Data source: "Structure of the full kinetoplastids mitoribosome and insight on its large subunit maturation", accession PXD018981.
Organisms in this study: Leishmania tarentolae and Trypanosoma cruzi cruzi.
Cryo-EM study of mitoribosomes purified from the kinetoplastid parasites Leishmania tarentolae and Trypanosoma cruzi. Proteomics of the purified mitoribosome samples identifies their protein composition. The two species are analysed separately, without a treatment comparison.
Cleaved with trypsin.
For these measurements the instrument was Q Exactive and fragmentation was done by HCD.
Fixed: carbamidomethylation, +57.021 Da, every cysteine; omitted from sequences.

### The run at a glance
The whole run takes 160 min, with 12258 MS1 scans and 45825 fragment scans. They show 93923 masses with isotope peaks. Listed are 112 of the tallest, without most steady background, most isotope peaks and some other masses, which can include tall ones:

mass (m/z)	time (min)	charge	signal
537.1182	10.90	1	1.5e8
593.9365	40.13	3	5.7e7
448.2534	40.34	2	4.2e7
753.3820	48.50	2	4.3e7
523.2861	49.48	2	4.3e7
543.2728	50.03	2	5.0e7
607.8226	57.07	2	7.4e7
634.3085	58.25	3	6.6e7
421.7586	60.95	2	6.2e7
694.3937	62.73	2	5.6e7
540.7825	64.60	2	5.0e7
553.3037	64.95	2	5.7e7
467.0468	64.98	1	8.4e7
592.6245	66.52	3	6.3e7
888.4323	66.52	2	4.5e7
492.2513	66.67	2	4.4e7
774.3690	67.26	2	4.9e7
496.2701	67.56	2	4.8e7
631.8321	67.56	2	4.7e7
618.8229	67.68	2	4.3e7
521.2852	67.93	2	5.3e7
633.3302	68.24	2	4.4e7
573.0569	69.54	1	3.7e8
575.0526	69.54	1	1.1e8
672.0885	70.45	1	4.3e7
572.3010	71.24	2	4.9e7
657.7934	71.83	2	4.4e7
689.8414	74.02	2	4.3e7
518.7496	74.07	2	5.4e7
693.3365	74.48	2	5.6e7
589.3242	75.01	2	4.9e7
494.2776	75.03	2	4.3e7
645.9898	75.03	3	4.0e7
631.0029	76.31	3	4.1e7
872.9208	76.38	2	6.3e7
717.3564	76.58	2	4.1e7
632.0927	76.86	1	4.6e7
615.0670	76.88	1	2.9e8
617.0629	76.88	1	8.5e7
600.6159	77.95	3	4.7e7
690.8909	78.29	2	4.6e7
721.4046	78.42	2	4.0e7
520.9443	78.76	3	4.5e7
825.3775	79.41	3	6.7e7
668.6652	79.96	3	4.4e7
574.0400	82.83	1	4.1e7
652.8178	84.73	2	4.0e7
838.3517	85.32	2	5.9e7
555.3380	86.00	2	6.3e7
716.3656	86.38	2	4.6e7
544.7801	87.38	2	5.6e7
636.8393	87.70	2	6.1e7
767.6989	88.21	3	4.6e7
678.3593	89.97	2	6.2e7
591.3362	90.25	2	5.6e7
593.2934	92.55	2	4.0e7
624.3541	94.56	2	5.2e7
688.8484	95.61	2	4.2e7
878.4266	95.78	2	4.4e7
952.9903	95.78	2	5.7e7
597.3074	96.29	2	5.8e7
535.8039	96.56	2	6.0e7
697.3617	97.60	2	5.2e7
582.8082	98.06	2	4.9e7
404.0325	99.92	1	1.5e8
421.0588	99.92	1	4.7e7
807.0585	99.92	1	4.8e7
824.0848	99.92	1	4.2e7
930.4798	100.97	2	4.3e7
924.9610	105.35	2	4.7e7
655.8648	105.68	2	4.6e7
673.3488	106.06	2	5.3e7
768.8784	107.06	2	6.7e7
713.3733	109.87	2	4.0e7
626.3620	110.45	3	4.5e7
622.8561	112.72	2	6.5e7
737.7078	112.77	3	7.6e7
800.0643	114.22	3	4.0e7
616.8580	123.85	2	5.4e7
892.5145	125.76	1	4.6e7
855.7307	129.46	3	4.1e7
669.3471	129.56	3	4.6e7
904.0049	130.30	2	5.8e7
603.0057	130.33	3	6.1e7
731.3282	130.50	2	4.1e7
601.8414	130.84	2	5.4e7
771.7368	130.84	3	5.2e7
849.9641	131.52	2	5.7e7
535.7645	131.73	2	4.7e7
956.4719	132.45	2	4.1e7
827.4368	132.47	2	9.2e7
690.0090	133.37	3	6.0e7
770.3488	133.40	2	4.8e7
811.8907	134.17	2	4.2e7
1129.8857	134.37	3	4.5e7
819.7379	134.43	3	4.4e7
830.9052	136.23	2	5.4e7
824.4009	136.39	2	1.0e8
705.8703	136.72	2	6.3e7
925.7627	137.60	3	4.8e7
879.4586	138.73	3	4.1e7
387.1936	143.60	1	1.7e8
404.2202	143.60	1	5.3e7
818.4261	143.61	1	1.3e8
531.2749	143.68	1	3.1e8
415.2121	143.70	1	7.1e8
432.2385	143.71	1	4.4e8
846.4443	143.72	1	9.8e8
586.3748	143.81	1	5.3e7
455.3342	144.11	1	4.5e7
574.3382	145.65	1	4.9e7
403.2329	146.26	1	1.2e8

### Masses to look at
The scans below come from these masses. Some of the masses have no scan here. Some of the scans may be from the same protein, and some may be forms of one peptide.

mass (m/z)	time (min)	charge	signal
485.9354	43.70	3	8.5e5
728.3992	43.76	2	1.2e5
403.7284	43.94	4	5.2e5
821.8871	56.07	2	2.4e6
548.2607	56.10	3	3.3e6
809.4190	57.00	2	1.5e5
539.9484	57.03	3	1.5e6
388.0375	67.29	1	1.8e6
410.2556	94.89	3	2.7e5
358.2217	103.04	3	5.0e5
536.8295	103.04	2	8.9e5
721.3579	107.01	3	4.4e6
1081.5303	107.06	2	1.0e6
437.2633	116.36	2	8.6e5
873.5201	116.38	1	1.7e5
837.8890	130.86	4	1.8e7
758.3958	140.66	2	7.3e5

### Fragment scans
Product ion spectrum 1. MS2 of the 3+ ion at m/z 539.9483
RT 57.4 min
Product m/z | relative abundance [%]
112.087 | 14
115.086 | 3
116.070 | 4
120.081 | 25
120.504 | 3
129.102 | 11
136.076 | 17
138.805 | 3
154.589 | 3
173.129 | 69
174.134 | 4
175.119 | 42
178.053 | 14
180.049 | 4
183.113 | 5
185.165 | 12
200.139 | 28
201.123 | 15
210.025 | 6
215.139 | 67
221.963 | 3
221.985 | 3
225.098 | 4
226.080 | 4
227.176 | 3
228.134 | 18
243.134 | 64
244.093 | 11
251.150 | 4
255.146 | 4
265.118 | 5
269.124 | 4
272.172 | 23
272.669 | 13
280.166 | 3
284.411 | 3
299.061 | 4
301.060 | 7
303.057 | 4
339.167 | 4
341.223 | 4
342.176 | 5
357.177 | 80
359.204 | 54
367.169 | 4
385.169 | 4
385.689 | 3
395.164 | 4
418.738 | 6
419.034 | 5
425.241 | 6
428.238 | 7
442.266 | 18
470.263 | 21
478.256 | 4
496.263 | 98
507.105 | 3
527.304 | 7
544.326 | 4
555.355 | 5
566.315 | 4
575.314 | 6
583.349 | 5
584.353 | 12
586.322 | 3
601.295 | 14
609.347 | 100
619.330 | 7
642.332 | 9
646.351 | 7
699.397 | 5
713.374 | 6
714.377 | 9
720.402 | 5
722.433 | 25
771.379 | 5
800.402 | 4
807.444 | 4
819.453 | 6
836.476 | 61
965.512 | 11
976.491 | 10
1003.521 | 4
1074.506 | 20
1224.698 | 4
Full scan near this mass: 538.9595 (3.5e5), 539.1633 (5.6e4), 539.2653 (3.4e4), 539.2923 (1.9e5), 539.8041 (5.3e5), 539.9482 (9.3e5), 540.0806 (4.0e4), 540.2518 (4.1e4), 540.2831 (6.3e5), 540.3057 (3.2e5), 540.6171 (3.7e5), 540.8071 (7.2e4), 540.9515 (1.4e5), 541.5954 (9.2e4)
Match: SIERDISSADVNRR (prob. 90%)
Protein: Uncharacterized protein (LtaPh_2501300, A0A640KIQ6)
Interpreted peaks:
112.09 imm R-NH3
173.13 a2
174.13 a2 13C
175.12 y1
183.11 b2-H2O
201.12 b2
272.67 y4^2
428.24 y3-NH3
527.30 y4-NH3
544.33 y4
601.30 b5
642.33 y5-NH3
713.37 y6-NH3
714.38 b6
800.40 y7-NH3
1074.51 b10

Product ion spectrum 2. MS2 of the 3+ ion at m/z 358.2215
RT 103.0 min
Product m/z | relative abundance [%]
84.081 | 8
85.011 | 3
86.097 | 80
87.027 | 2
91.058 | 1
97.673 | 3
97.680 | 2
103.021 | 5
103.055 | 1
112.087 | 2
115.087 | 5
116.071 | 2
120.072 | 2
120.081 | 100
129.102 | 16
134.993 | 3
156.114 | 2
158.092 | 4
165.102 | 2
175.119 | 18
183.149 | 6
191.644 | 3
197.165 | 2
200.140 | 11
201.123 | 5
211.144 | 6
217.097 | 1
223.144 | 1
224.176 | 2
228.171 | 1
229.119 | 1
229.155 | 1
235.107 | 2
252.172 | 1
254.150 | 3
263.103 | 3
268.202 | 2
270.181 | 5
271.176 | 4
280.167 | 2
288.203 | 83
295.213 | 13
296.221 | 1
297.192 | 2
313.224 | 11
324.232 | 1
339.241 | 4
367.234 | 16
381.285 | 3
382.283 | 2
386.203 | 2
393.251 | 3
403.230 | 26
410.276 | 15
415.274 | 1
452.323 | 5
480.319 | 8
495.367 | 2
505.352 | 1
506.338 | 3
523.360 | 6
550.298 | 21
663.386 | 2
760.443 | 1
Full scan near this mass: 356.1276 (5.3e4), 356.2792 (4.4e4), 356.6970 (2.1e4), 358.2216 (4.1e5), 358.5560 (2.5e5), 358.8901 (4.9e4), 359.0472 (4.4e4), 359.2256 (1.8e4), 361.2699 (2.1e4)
Match: AKLPLFDLR (prob. 99%)
Protein: Uncharacterized protein (LtaPh_2501300, A0A640KIQ6)
Interpreted peaks:
84.08 imm K-NH3
86.10 imm L/I
112.09 imm R-NH3
120.08 imm F
158.09 y1-NH3
175.12 y1
183.15 int LP-CO
200.14 b2
201.12 int DL-CO
211.14 int LP
229.12 int DL
235.11 int FD-CO
254.15 y6^3
263.10 int FD
271.18 y2-NH3
288.20 y2
295.21 b3-H2O
313.22 b3
339.24 int KLP
382.28 a4
386.20 y3-NH3
393.25 b4-NH3
403.23 y3
410.28 b4
452.32 int KLPL
495.37 a5
505.35 b5-H2O
506.34 b5-NH3
523.36 b5
550.30 y4
663.39 y5
760.44 y6

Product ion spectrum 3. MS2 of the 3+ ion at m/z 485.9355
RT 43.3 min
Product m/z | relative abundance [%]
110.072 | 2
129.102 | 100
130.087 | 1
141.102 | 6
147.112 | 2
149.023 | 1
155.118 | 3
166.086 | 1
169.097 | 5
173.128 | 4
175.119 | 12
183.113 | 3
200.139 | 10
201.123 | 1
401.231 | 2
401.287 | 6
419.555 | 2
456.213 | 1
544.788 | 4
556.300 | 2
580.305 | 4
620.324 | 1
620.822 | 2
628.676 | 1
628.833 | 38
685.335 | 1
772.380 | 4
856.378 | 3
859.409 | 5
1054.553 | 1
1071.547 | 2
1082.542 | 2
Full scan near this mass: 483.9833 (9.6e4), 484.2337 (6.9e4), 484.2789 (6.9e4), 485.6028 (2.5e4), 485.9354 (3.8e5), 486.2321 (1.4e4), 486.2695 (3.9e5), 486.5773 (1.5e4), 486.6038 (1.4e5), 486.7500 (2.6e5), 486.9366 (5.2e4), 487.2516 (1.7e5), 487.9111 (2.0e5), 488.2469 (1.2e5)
Match: AKPASAEERDILR (prob. 98%)
Protein: Uncharacterized protein (LtaPh_2501300, A0A640KIQ6)
Interpreted peaks:
175.12 y1
183.11 b2-NH3
200.14 b2
401.23 y6^2
401.29 y3
419.56 y11^3
544.79 y9^2
580.31 y10^2
620.32 y11-NH3^2
620.82 y11-NH3^2 13C
628.83 y11^2
1071.55 y9-NH3

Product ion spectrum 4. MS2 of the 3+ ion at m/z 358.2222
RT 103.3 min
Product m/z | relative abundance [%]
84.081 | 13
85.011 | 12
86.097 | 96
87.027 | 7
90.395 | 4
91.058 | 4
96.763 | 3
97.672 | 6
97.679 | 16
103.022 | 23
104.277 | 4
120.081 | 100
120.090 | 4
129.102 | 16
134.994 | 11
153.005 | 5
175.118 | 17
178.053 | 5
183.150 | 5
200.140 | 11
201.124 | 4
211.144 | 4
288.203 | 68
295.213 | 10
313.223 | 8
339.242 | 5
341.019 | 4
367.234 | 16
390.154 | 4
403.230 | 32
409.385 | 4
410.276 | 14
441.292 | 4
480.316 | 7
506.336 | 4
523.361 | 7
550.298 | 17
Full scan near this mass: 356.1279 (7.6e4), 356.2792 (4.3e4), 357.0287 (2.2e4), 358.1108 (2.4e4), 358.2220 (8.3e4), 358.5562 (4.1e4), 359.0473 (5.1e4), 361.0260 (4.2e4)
Same precursor as scan 2 and at about the same time. Recurring here: that scan's b2, b3, b4, b5, y1, y2, y3 and y4.
Match: AKLPLFDLR (prob. 99%)
Protein: Uncharacterized protein (LtaPh_2501300, A0A640KIQ6)
Interpreted peaks:
84.08 imm K-NH3
86.10 imm L/I
120.08 imm F
175.12 y1
183.15 int LP-CO
200.14 b2
211.14 int LP
288.20 y2
295.21 b3-H2O
313.22 b3
339.24 int KLP
403.23 y3
410.28 b4
506.34 b5-NH3
523.36 b5
550.30 y4

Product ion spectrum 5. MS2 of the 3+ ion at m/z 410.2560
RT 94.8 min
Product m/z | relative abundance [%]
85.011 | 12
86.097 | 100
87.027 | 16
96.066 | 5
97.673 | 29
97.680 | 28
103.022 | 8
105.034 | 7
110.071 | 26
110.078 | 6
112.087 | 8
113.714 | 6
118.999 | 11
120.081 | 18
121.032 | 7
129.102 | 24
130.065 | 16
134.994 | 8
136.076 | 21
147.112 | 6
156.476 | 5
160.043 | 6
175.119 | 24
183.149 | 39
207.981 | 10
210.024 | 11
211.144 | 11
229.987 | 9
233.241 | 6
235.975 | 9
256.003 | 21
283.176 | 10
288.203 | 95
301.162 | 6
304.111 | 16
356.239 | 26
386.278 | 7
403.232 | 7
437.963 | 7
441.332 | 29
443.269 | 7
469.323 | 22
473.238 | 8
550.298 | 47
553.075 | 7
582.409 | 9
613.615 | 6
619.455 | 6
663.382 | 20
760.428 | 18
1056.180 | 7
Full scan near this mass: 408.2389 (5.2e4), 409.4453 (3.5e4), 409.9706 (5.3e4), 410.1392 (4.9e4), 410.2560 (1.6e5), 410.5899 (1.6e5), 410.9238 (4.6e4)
Against scan 4, the neutral mass is about 156.10 Da heavier. Recurring here: that scan's y1, y2, y3 and y4. Shifted by that mass: scan 4's b2 to 356.24 (b3 here), b3 to 469.32 (b4 here).
Match: RAKLPLFDLR (prob. 99%)
Protein: Uncharacterized protein (LtaPh_2501300, A0A640KIQ6)
Interpreted peaks:
86.10 imm L/I
112.09 imm R-NH3
120.08 imm F
175.12 y1
183.15 int LP-CO
211.14 int LP
288.20 y2
356.24 b3
403.23 y3
441.33 a4
469.32 b4
473.24 int PLFD
550.30 y4
663.38 y5
760.43 y6

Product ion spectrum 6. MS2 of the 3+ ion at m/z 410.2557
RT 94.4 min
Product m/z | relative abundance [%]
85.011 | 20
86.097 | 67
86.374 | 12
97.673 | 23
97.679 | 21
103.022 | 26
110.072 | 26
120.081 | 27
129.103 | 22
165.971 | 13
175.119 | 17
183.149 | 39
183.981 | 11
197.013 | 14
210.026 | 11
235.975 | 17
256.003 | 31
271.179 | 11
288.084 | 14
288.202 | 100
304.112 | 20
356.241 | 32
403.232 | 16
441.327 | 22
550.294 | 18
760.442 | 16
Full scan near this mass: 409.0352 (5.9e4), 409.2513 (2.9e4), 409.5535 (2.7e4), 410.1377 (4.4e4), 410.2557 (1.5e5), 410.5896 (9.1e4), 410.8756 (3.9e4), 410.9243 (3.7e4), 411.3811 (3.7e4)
Same precursor as scan 5 and at about the same time. Recurring here: that scan's b3, y1, y2, y3, y4 and y6.
Match: RAKLPLFDLR (prob. 99%)
Protein: Uncharacterized protein (LtaPh_2501300, A0A640KIQ6)
Interpreted peaks:
86.10 imm L/I
120.08 imm F
175.12 y1
271.18 y2-NH3
288.20 y2
356.24 b3
403.23 y3
550.29 y4
760.44 y6

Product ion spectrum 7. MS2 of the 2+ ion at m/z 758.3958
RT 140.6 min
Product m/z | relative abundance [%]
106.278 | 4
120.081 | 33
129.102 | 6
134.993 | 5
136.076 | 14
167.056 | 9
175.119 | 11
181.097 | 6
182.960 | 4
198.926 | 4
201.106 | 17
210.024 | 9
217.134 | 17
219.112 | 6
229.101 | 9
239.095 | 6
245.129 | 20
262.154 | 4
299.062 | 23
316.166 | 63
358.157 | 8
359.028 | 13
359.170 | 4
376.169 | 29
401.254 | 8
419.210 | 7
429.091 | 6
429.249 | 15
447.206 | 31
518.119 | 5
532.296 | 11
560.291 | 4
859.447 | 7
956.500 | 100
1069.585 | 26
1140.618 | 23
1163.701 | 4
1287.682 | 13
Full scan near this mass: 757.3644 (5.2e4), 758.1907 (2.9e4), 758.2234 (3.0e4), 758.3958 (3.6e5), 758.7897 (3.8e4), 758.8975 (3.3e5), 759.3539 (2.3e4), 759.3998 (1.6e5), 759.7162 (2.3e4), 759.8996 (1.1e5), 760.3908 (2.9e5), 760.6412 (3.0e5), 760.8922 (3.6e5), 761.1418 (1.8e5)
Match: MPFALPFNLYFR (prob. 99%)
Protein: Uncharacterized protein (LtaPh_2501300, A0A640KIQ6)
Interpreted peaks:
120.08 imm F
136.08 imm Y
175.12 y1
201.11 a2
217.13 int PF-CO
219.11 int FA
229.10 b2
245.13 int PF
316.17 int PFA
358.16 b3-H2O
359.17 int PFN
376.17 b3
419.21 a4
429.25 int PFAL
447.21 b4
532.30 a5
560.29 b5
859.45 y6
956.50 y7
1069.59 y8
1140.62 y9
1287.68 y10

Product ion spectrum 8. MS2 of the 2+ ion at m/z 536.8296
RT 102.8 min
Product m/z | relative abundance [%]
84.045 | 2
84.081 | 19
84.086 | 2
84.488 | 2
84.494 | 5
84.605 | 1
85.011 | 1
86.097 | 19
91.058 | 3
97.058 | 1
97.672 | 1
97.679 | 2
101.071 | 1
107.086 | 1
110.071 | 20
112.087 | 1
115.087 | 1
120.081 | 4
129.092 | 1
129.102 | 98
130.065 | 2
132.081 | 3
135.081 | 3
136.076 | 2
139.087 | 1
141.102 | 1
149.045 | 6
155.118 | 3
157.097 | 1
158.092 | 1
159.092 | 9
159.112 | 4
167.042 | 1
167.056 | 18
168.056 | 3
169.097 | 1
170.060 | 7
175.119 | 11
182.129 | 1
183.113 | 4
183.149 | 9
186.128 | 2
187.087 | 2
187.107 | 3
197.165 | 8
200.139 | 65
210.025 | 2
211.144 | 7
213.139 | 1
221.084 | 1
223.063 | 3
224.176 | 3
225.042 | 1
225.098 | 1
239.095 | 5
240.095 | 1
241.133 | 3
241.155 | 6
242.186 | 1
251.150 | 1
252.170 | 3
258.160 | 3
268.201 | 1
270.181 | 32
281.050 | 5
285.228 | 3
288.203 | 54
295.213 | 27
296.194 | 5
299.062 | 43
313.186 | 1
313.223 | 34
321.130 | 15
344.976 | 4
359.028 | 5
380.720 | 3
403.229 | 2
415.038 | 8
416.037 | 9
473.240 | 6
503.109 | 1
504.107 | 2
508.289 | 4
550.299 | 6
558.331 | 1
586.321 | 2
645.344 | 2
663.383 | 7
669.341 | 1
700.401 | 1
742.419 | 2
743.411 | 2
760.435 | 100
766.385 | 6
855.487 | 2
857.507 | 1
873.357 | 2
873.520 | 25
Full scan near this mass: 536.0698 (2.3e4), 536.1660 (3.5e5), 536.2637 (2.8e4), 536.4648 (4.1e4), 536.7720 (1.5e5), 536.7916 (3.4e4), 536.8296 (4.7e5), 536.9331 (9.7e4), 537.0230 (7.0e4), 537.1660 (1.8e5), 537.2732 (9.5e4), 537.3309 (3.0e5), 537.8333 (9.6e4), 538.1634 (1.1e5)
The same neutral mass as scan 4, at another charge. Shared peaks include scan 4's b2, b3, y1, y2, y3 and y4.
Match: AKLPLFDLR (prob. 99%)
Protein: Uncharacterized protein (LtaPh_2501300, A0A640KIQ6)
Interpreted peaks:
84.08 imm K-NH3
86.10 imm L/I
112.09 imm R-NH3
120.08 imm F
158.09 y1-NH3
175.12 y1
182.13 b2-H2O
183.11 b2-NH3
183.15 int LP-CO
200.14 b2
211.14 int LP
242.19 int KL
285.23 a3
288.20 y2
295.21 b3-H2O
296.19 b3-NH3
313.22 b3
380.72 y6^2
403.23 y3
473.24 int PLFD
550.30 y4
586.32 int PLFDL
663.38 y5
742.42 y6-H2O
743.41 y6-NH3
760.44 y6
873.52 y7

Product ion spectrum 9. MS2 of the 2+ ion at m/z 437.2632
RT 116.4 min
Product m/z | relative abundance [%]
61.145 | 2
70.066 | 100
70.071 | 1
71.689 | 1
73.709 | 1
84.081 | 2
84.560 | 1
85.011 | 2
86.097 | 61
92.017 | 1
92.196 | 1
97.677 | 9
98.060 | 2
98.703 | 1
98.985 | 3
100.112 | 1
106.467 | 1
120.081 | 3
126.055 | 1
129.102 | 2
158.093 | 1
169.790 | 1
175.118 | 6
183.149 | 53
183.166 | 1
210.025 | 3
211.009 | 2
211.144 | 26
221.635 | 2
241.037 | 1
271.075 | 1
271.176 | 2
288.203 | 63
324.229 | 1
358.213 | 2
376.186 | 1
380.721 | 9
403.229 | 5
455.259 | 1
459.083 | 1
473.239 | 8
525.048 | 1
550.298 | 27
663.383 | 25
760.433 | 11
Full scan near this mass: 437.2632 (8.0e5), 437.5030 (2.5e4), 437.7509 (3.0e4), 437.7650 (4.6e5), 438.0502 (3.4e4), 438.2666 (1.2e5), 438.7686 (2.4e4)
Against scan 2, this peptide measures about 199.13 Da lighter. Recurring here: that scan's y1, y2, y3, y4, y5 and y6. Moved by the same mass: that scan's b4 to 211.14 (b2 here), b5 to 324.23 (b3 here).
Match: LPLFDLR (prob. 99%)
Protein: Uncharacterized protein (LtaPh_2501300, A0A640KIQ6)
Interpreted peaks:
70.07 imm P
86.10 imm L/I
120.08 imm F
158.09 y1-NH3
175.12 y1
183.15 a2
211.14 b2
271.18 y2-NH3
288.20 y2
324.23 b3
358.21 int PLF
376.19 int LFD
380.72 y6^2
403.23 y3
473.24 int PLFD
550.30 y4
663.38 y5
760.43 y6

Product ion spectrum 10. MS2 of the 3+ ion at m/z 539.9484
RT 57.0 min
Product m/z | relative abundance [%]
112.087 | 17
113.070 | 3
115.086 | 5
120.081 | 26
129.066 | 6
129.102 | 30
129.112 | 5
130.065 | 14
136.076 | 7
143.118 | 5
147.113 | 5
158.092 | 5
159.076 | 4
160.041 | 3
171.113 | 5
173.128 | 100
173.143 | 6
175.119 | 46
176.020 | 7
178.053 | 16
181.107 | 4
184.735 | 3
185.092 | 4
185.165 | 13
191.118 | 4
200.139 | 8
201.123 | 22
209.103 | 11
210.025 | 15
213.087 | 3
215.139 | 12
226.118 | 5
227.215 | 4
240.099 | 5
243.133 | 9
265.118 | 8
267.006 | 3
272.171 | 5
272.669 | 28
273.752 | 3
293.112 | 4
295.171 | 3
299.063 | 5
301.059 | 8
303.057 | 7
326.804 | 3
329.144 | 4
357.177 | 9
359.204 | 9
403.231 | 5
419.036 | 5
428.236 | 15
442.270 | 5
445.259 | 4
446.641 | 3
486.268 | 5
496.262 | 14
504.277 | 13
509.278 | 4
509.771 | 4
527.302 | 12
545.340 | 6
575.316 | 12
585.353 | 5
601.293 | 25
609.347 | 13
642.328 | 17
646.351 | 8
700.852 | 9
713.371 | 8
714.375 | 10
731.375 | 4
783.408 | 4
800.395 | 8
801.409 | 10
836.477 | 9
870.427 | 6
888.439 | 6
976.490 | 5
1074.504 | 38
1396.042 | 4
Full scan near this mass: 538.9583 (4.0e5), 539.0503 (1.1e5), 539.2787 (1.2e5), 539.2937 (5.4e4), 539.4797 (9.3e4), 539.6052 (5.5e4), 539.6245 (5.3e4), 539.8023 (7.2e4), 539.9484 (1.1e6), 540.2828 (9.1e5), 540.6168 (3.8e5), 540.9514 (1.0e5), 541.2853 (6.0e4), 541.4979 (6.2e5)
The same precursor as scan 1 and at about the same time. Shared peaks include scan 1's b2, b5, b6, b10, y1 and y4^2.
Match: SIERDISSADVNRR (prob. 99%)
Protein: Uncharacterized protein (LtaPh_2501300, A0A640KIQ6)
Interpreted peaks:
112.09 imm R-NH3
129.11 imm R
158.09 y1-NH3
159.08 int SA
173.13 a2
175.12 y1
201.12 b2
215.14 int IE-CO
243.13 int IE
272.67 y4^2
329.14 int DVN
428.24 y3-NH3
445.26 y3
486.27 b4
509.28 y9^2
527.30 y4-NH3
601.29 b5
642.33 y5-NH3
700.85 y12-NH3^2
713.37 y6-NH3
714.38 b6
783.41 b7-H2O
800.40 y7-NH3
801.41 b7
870.43 b8-H2O
888.44 b8
1074.50 b10

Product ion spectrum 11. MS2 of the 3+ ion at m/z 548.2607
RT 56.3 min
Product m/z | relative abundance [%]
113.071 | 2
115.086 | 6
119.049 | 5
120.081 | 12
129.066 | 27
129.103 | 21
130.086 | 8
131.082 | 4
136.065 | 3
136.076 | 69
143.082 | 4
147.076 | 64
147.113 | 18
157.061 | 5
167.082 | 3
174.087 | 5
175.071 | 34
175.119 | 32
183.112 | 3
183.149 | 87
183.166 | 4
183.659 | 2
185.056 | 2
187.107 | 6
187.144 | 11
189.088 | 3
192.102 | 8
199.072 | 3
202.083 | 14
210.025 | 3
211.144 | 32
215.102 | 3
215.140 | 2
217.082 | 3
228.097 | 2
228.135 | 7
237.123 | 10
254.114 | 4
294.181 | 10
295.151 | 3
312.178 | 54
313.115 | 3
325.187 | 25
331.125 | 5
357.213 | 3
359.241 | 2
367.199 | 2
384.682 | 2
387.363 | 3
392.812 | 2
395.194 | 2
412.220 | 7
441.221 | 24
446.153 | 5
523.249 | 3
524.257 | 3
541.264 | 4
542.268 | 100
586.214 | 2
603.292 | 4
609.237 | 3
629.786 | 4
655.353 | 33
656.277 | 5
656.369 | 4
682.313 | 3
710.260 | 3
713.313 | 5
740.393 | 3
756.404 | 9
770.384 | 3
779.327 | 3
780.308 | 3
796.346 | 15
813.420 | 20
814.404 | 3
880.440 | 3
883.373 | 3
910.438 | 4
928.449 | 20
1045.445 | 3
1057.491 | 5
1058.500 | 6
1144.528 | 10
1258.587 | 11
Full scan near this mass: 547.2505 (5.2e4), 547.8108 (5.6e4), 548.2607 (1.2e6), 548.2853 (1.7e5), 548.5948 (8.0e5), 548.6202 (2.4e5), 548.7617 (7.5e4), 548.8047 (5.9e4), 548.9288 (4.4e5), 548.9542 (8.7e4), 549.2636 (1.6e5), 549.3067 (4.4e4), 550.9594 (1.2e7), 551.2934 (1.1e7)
Match: SSPLNSEDGTITEHR (prob. 99%)
Protein: Uncharacterized protein (LtaPh_2501300, A0A640KIQ6)
Interpreted peaks:
147.08 a2
157.06 b2-H2O
174.09 int NS-CO
175.07 b2
175.12 y1
183.15 int PL-CO
187.14 int TI-CO
189.09 int SE-CO
199.07 int SE-H2O
202.08 int NS
211.14 int PL
215.14 int TI
217.08 int SE
228.14 int LN
254.11 b3-H2O
295.15 y2-NH3
312.18 y2
313.12 int NSE-H2O
325.19 int PLN
331.13 int NSE
367.20 b4-H2O
412.22 int SPLN
441.22 y3
446.15 int NSED
524.26 y4-H2O
541.26 int PLNSE
542.27 y4
629.79 y11^2
655.35 y5
756.40 y6
813.42 y7
910.44 y8-H2O
928.45 y8
1057.49 y9
1058.50 y9 13C
1144.53 y10

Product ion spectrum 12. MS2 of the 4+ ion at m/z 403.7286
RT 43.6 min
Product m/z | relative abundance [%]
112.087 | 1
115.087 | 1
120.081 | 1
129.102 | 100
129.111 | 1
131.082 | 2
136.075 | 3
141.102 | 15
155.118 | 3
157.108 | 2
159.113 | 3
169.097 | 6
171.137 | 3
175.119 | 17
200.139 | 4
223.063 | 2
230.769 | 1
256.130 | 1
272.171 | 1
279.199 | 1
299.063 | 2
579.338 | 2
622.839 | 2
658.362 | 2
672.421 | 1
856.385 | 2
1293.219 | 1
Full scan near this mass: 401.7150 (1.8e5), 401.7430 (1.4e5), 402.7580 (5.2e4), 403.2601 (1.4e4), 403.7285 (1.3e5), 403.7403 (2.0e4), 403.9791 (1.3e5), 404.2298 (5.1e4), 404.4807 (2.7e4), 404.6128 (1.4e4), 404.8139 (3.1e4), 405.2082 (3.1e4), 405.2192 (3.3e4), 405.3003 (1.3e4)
Compared with scan 3, the neutral mass is about 156.10 Da heavier. Shared peaks include scan 3's b2 and y1. Moved by the same mass, divided by the ion's charge: scan 3's y9^2 to 622.84 (y10^2 here), y10^2 to 658.36 (y11^2 here).
Match: AKPASAEERDILRR (prob. 90%)
Protein: Uncharacterized protein (LtaPh_2501300, A0A640KIQ6)
Interpreted peaks:
112.09 imm R-NH3
157.11 y1-H2O
175.12 y1
200.14 b2
279.20 y4^2
622.84 y10^2
658.36 y11^2
672.42 y5

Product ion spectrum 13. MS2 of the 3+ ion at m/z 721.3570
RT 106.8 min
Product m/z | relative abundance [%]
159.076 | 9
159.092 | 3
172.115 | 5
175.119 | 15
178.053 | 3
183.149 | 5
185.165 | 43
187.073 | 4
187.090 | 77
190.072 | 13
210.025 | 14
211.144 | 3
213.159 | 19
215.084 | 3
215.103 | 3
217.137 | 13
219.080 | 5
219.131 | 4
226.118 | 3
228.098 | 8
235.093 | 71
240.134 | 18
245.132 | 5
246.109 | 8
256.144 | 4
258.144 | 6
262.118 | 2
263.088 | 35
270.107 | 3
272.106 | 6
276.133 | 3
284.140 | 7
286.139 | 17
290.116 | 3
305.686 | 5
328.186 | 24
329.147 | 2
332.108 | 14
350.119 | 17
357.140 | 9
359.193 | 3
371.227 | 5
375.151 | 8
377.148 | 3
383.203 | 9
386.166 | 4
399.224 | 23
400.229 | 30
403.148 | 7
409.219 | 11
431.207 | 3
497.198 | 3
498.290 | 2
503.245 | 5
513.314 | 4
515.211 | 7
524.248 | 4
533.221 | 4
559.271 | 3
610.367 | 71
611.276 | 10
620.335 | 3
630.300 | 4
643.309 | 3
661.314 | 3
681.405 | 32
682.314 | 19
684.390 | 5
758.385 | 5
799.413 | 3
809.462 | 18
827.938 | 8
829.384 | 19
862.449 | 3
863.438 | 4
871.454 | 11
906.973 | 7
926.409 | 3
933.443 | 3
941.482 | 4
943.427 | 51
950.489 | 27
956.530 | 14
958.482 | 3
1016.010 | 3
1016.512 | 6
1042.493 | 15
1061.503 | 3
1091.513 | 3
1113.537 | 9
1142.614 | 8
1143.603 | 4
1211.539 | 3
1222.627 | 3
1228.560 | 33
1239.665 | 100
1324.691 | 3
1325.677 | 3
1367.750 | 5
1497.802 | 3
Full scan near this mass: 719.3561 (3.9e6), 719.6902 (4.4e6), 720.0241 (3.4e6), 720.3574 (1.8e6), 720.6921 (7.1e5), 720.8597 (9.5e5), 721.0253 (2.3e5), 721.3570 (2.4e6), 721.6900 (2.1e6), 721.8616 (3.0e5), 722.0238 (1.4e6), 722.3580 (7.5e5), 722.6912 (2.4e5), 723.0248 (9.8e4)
Match: MMSASGTEKPWFQAPLPQR (prob. 99%)
Protein: Uncharacterized protein (LtaPh_2501300, A0A640KIQ6)
Interpreted peaks:
159.08 int SA
159.09 imm W
175.12 y1
183.15 int PL-CO
211.14 int PL
219.08 int MS
226.12 int PQ
228.10 int SAS-H2O
235.09 a2
240.13 int EK-H2O
246.11 int SAS
256.14 int PW-CO
258.14 int EK
263.09 b2
272.11 int MSA-H2O
276.13 int FQ
284.14 int PW
290.12 int MSA
305.69 y5^2
332.11 b3-H2O
350.12 b3
359.19 int TEK
375.15 int SGTE
377.15 int MSAS
383.20 y3-NH3
400.23 y3
403.15 b4-H2O
431.21 int PWF
513.31 y4
610.37 y5
620.34 y10^2
630.30 int PWFQA
681.41 y6
809.46 y7
827.94 y14^2
862.45 y15-H2O^2
871.45 y15^2
906.97 y16^2
941.48 y17-H2O^2
950.49 y17^2
956.53 y8
1016.01 y18^2
1016.51 y18^2 13C
1142.61 y9
1222.63 y10-NH3
1239.67 y10
1367.75 y11
Likely also present: LVDAVNFASDAYR/2 at m/z 720.86, with b2 213.16, b3 328.19, b4 399.22, y3 409.22, b5 498.29, y4 524.25, y5 611.28, y6 682.31, y7 829.38, y8 943.43, y9 1042.49, y10 1113.54, y11 1228.56

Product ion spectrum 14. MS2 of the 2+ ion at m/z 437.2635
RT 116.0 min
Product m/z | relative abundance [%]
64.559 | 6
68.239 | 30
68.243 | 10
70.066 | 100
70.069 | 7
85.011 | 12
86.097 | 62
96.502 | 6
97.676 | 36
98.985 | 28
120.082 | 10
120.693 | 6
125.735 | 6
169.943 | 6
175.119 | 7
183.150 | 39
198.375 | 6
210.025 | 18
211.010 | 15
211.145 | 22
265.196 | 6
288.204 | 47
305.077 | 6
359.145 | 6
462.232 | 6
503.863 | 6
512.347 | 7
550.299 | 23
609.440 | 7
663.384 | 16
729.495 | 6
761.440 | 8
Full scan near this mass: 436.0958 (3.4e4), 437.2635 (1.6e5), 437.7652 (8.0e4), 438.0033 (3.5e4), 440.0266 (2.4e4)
The same precursor as scan 9 and at about the same time. The peaks in common include scan 9's b2, y1, y2, y4 and y5.
Match: LPLFDLR (prob. 98%)
Protein: Uncharacterized protein (LtaPh_2501300, A0A640KIQ6)
Interpreted peaks:
70.07 imm P
86.10 imm L/I
120.08 imm F
175.12 y1
183.15 a2
211.15 b2
288.20 y2
550.30 y4
663.38 y5

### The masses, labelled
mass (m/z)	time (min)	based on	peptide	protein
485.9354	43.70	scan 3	AKPASAEERDILR	Uncharacterized protein (A0A640KIQ6)
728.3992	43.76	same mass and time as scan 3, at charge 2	AKPASAEERDILR	Uncharacterized protein (A0A640KIQ6)
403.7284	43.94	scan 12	AKPASAEERDILRR	Uncharacterized protein (A0A640KIQ6)
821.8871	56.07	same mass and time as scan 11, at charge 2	SSPLNSEDGTITEHR	Uncharacterized protein (A0A640KIQ6)
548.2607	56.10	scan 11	SSPLNSEDGTITEHR	Uncharacterized protein (A0A640KIQ6)
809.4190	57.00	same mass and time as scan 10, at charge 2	SIERDISSADVNRR	Uncharacterized protein (A0A640KIQ6)
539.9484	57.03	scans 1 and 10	SIERDISSADVNRR	Uncharacterized protein (A0A640KIQ6)
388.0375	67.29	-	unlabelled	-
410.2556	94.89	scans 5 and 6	RAKLPLFDLR	Uncharacterized protein (A0A640KIQ6)
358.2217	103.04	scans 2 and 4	AKLPLFDLR	Uncharacterized protein (A0A640KIQ6)
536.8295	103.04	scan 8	AKLPLFDLR	Uncharacterized protein (A0A640KIQ6)
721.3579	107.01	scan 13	MMSASGTEKPWFQAPLPQR	Uncharacterized protein (A0A640KIQ6)
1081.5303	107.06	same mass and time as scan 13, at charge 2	MMSASGTEKPWFQAPLPQR	Uncharacterized protein (A0A640KIQ6)
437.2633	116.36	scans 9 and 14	LPLFDLR	Uncharacterized protein (A0A640KIQ6)
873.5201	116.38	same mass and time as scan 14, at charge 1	LPLFDLR	Uncharacterized protein (A0A640KIQ6)
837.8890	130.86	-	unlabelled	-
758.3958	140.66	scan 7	MPFALPFNLYFR	Uncharacterized protein (A0A640KIQ6)

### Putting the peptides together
- Scans 1, 2, 3, 4, 5, 6, 7, 8, 9, 10, 11, 12, 13 and 14: 9 peptides of Uncharacterized protein (LtaPh_2501300, A0A640KIQ6). These scans cover residues 307-340, 363-376, 415-426 and 435-457 of its 473 residues.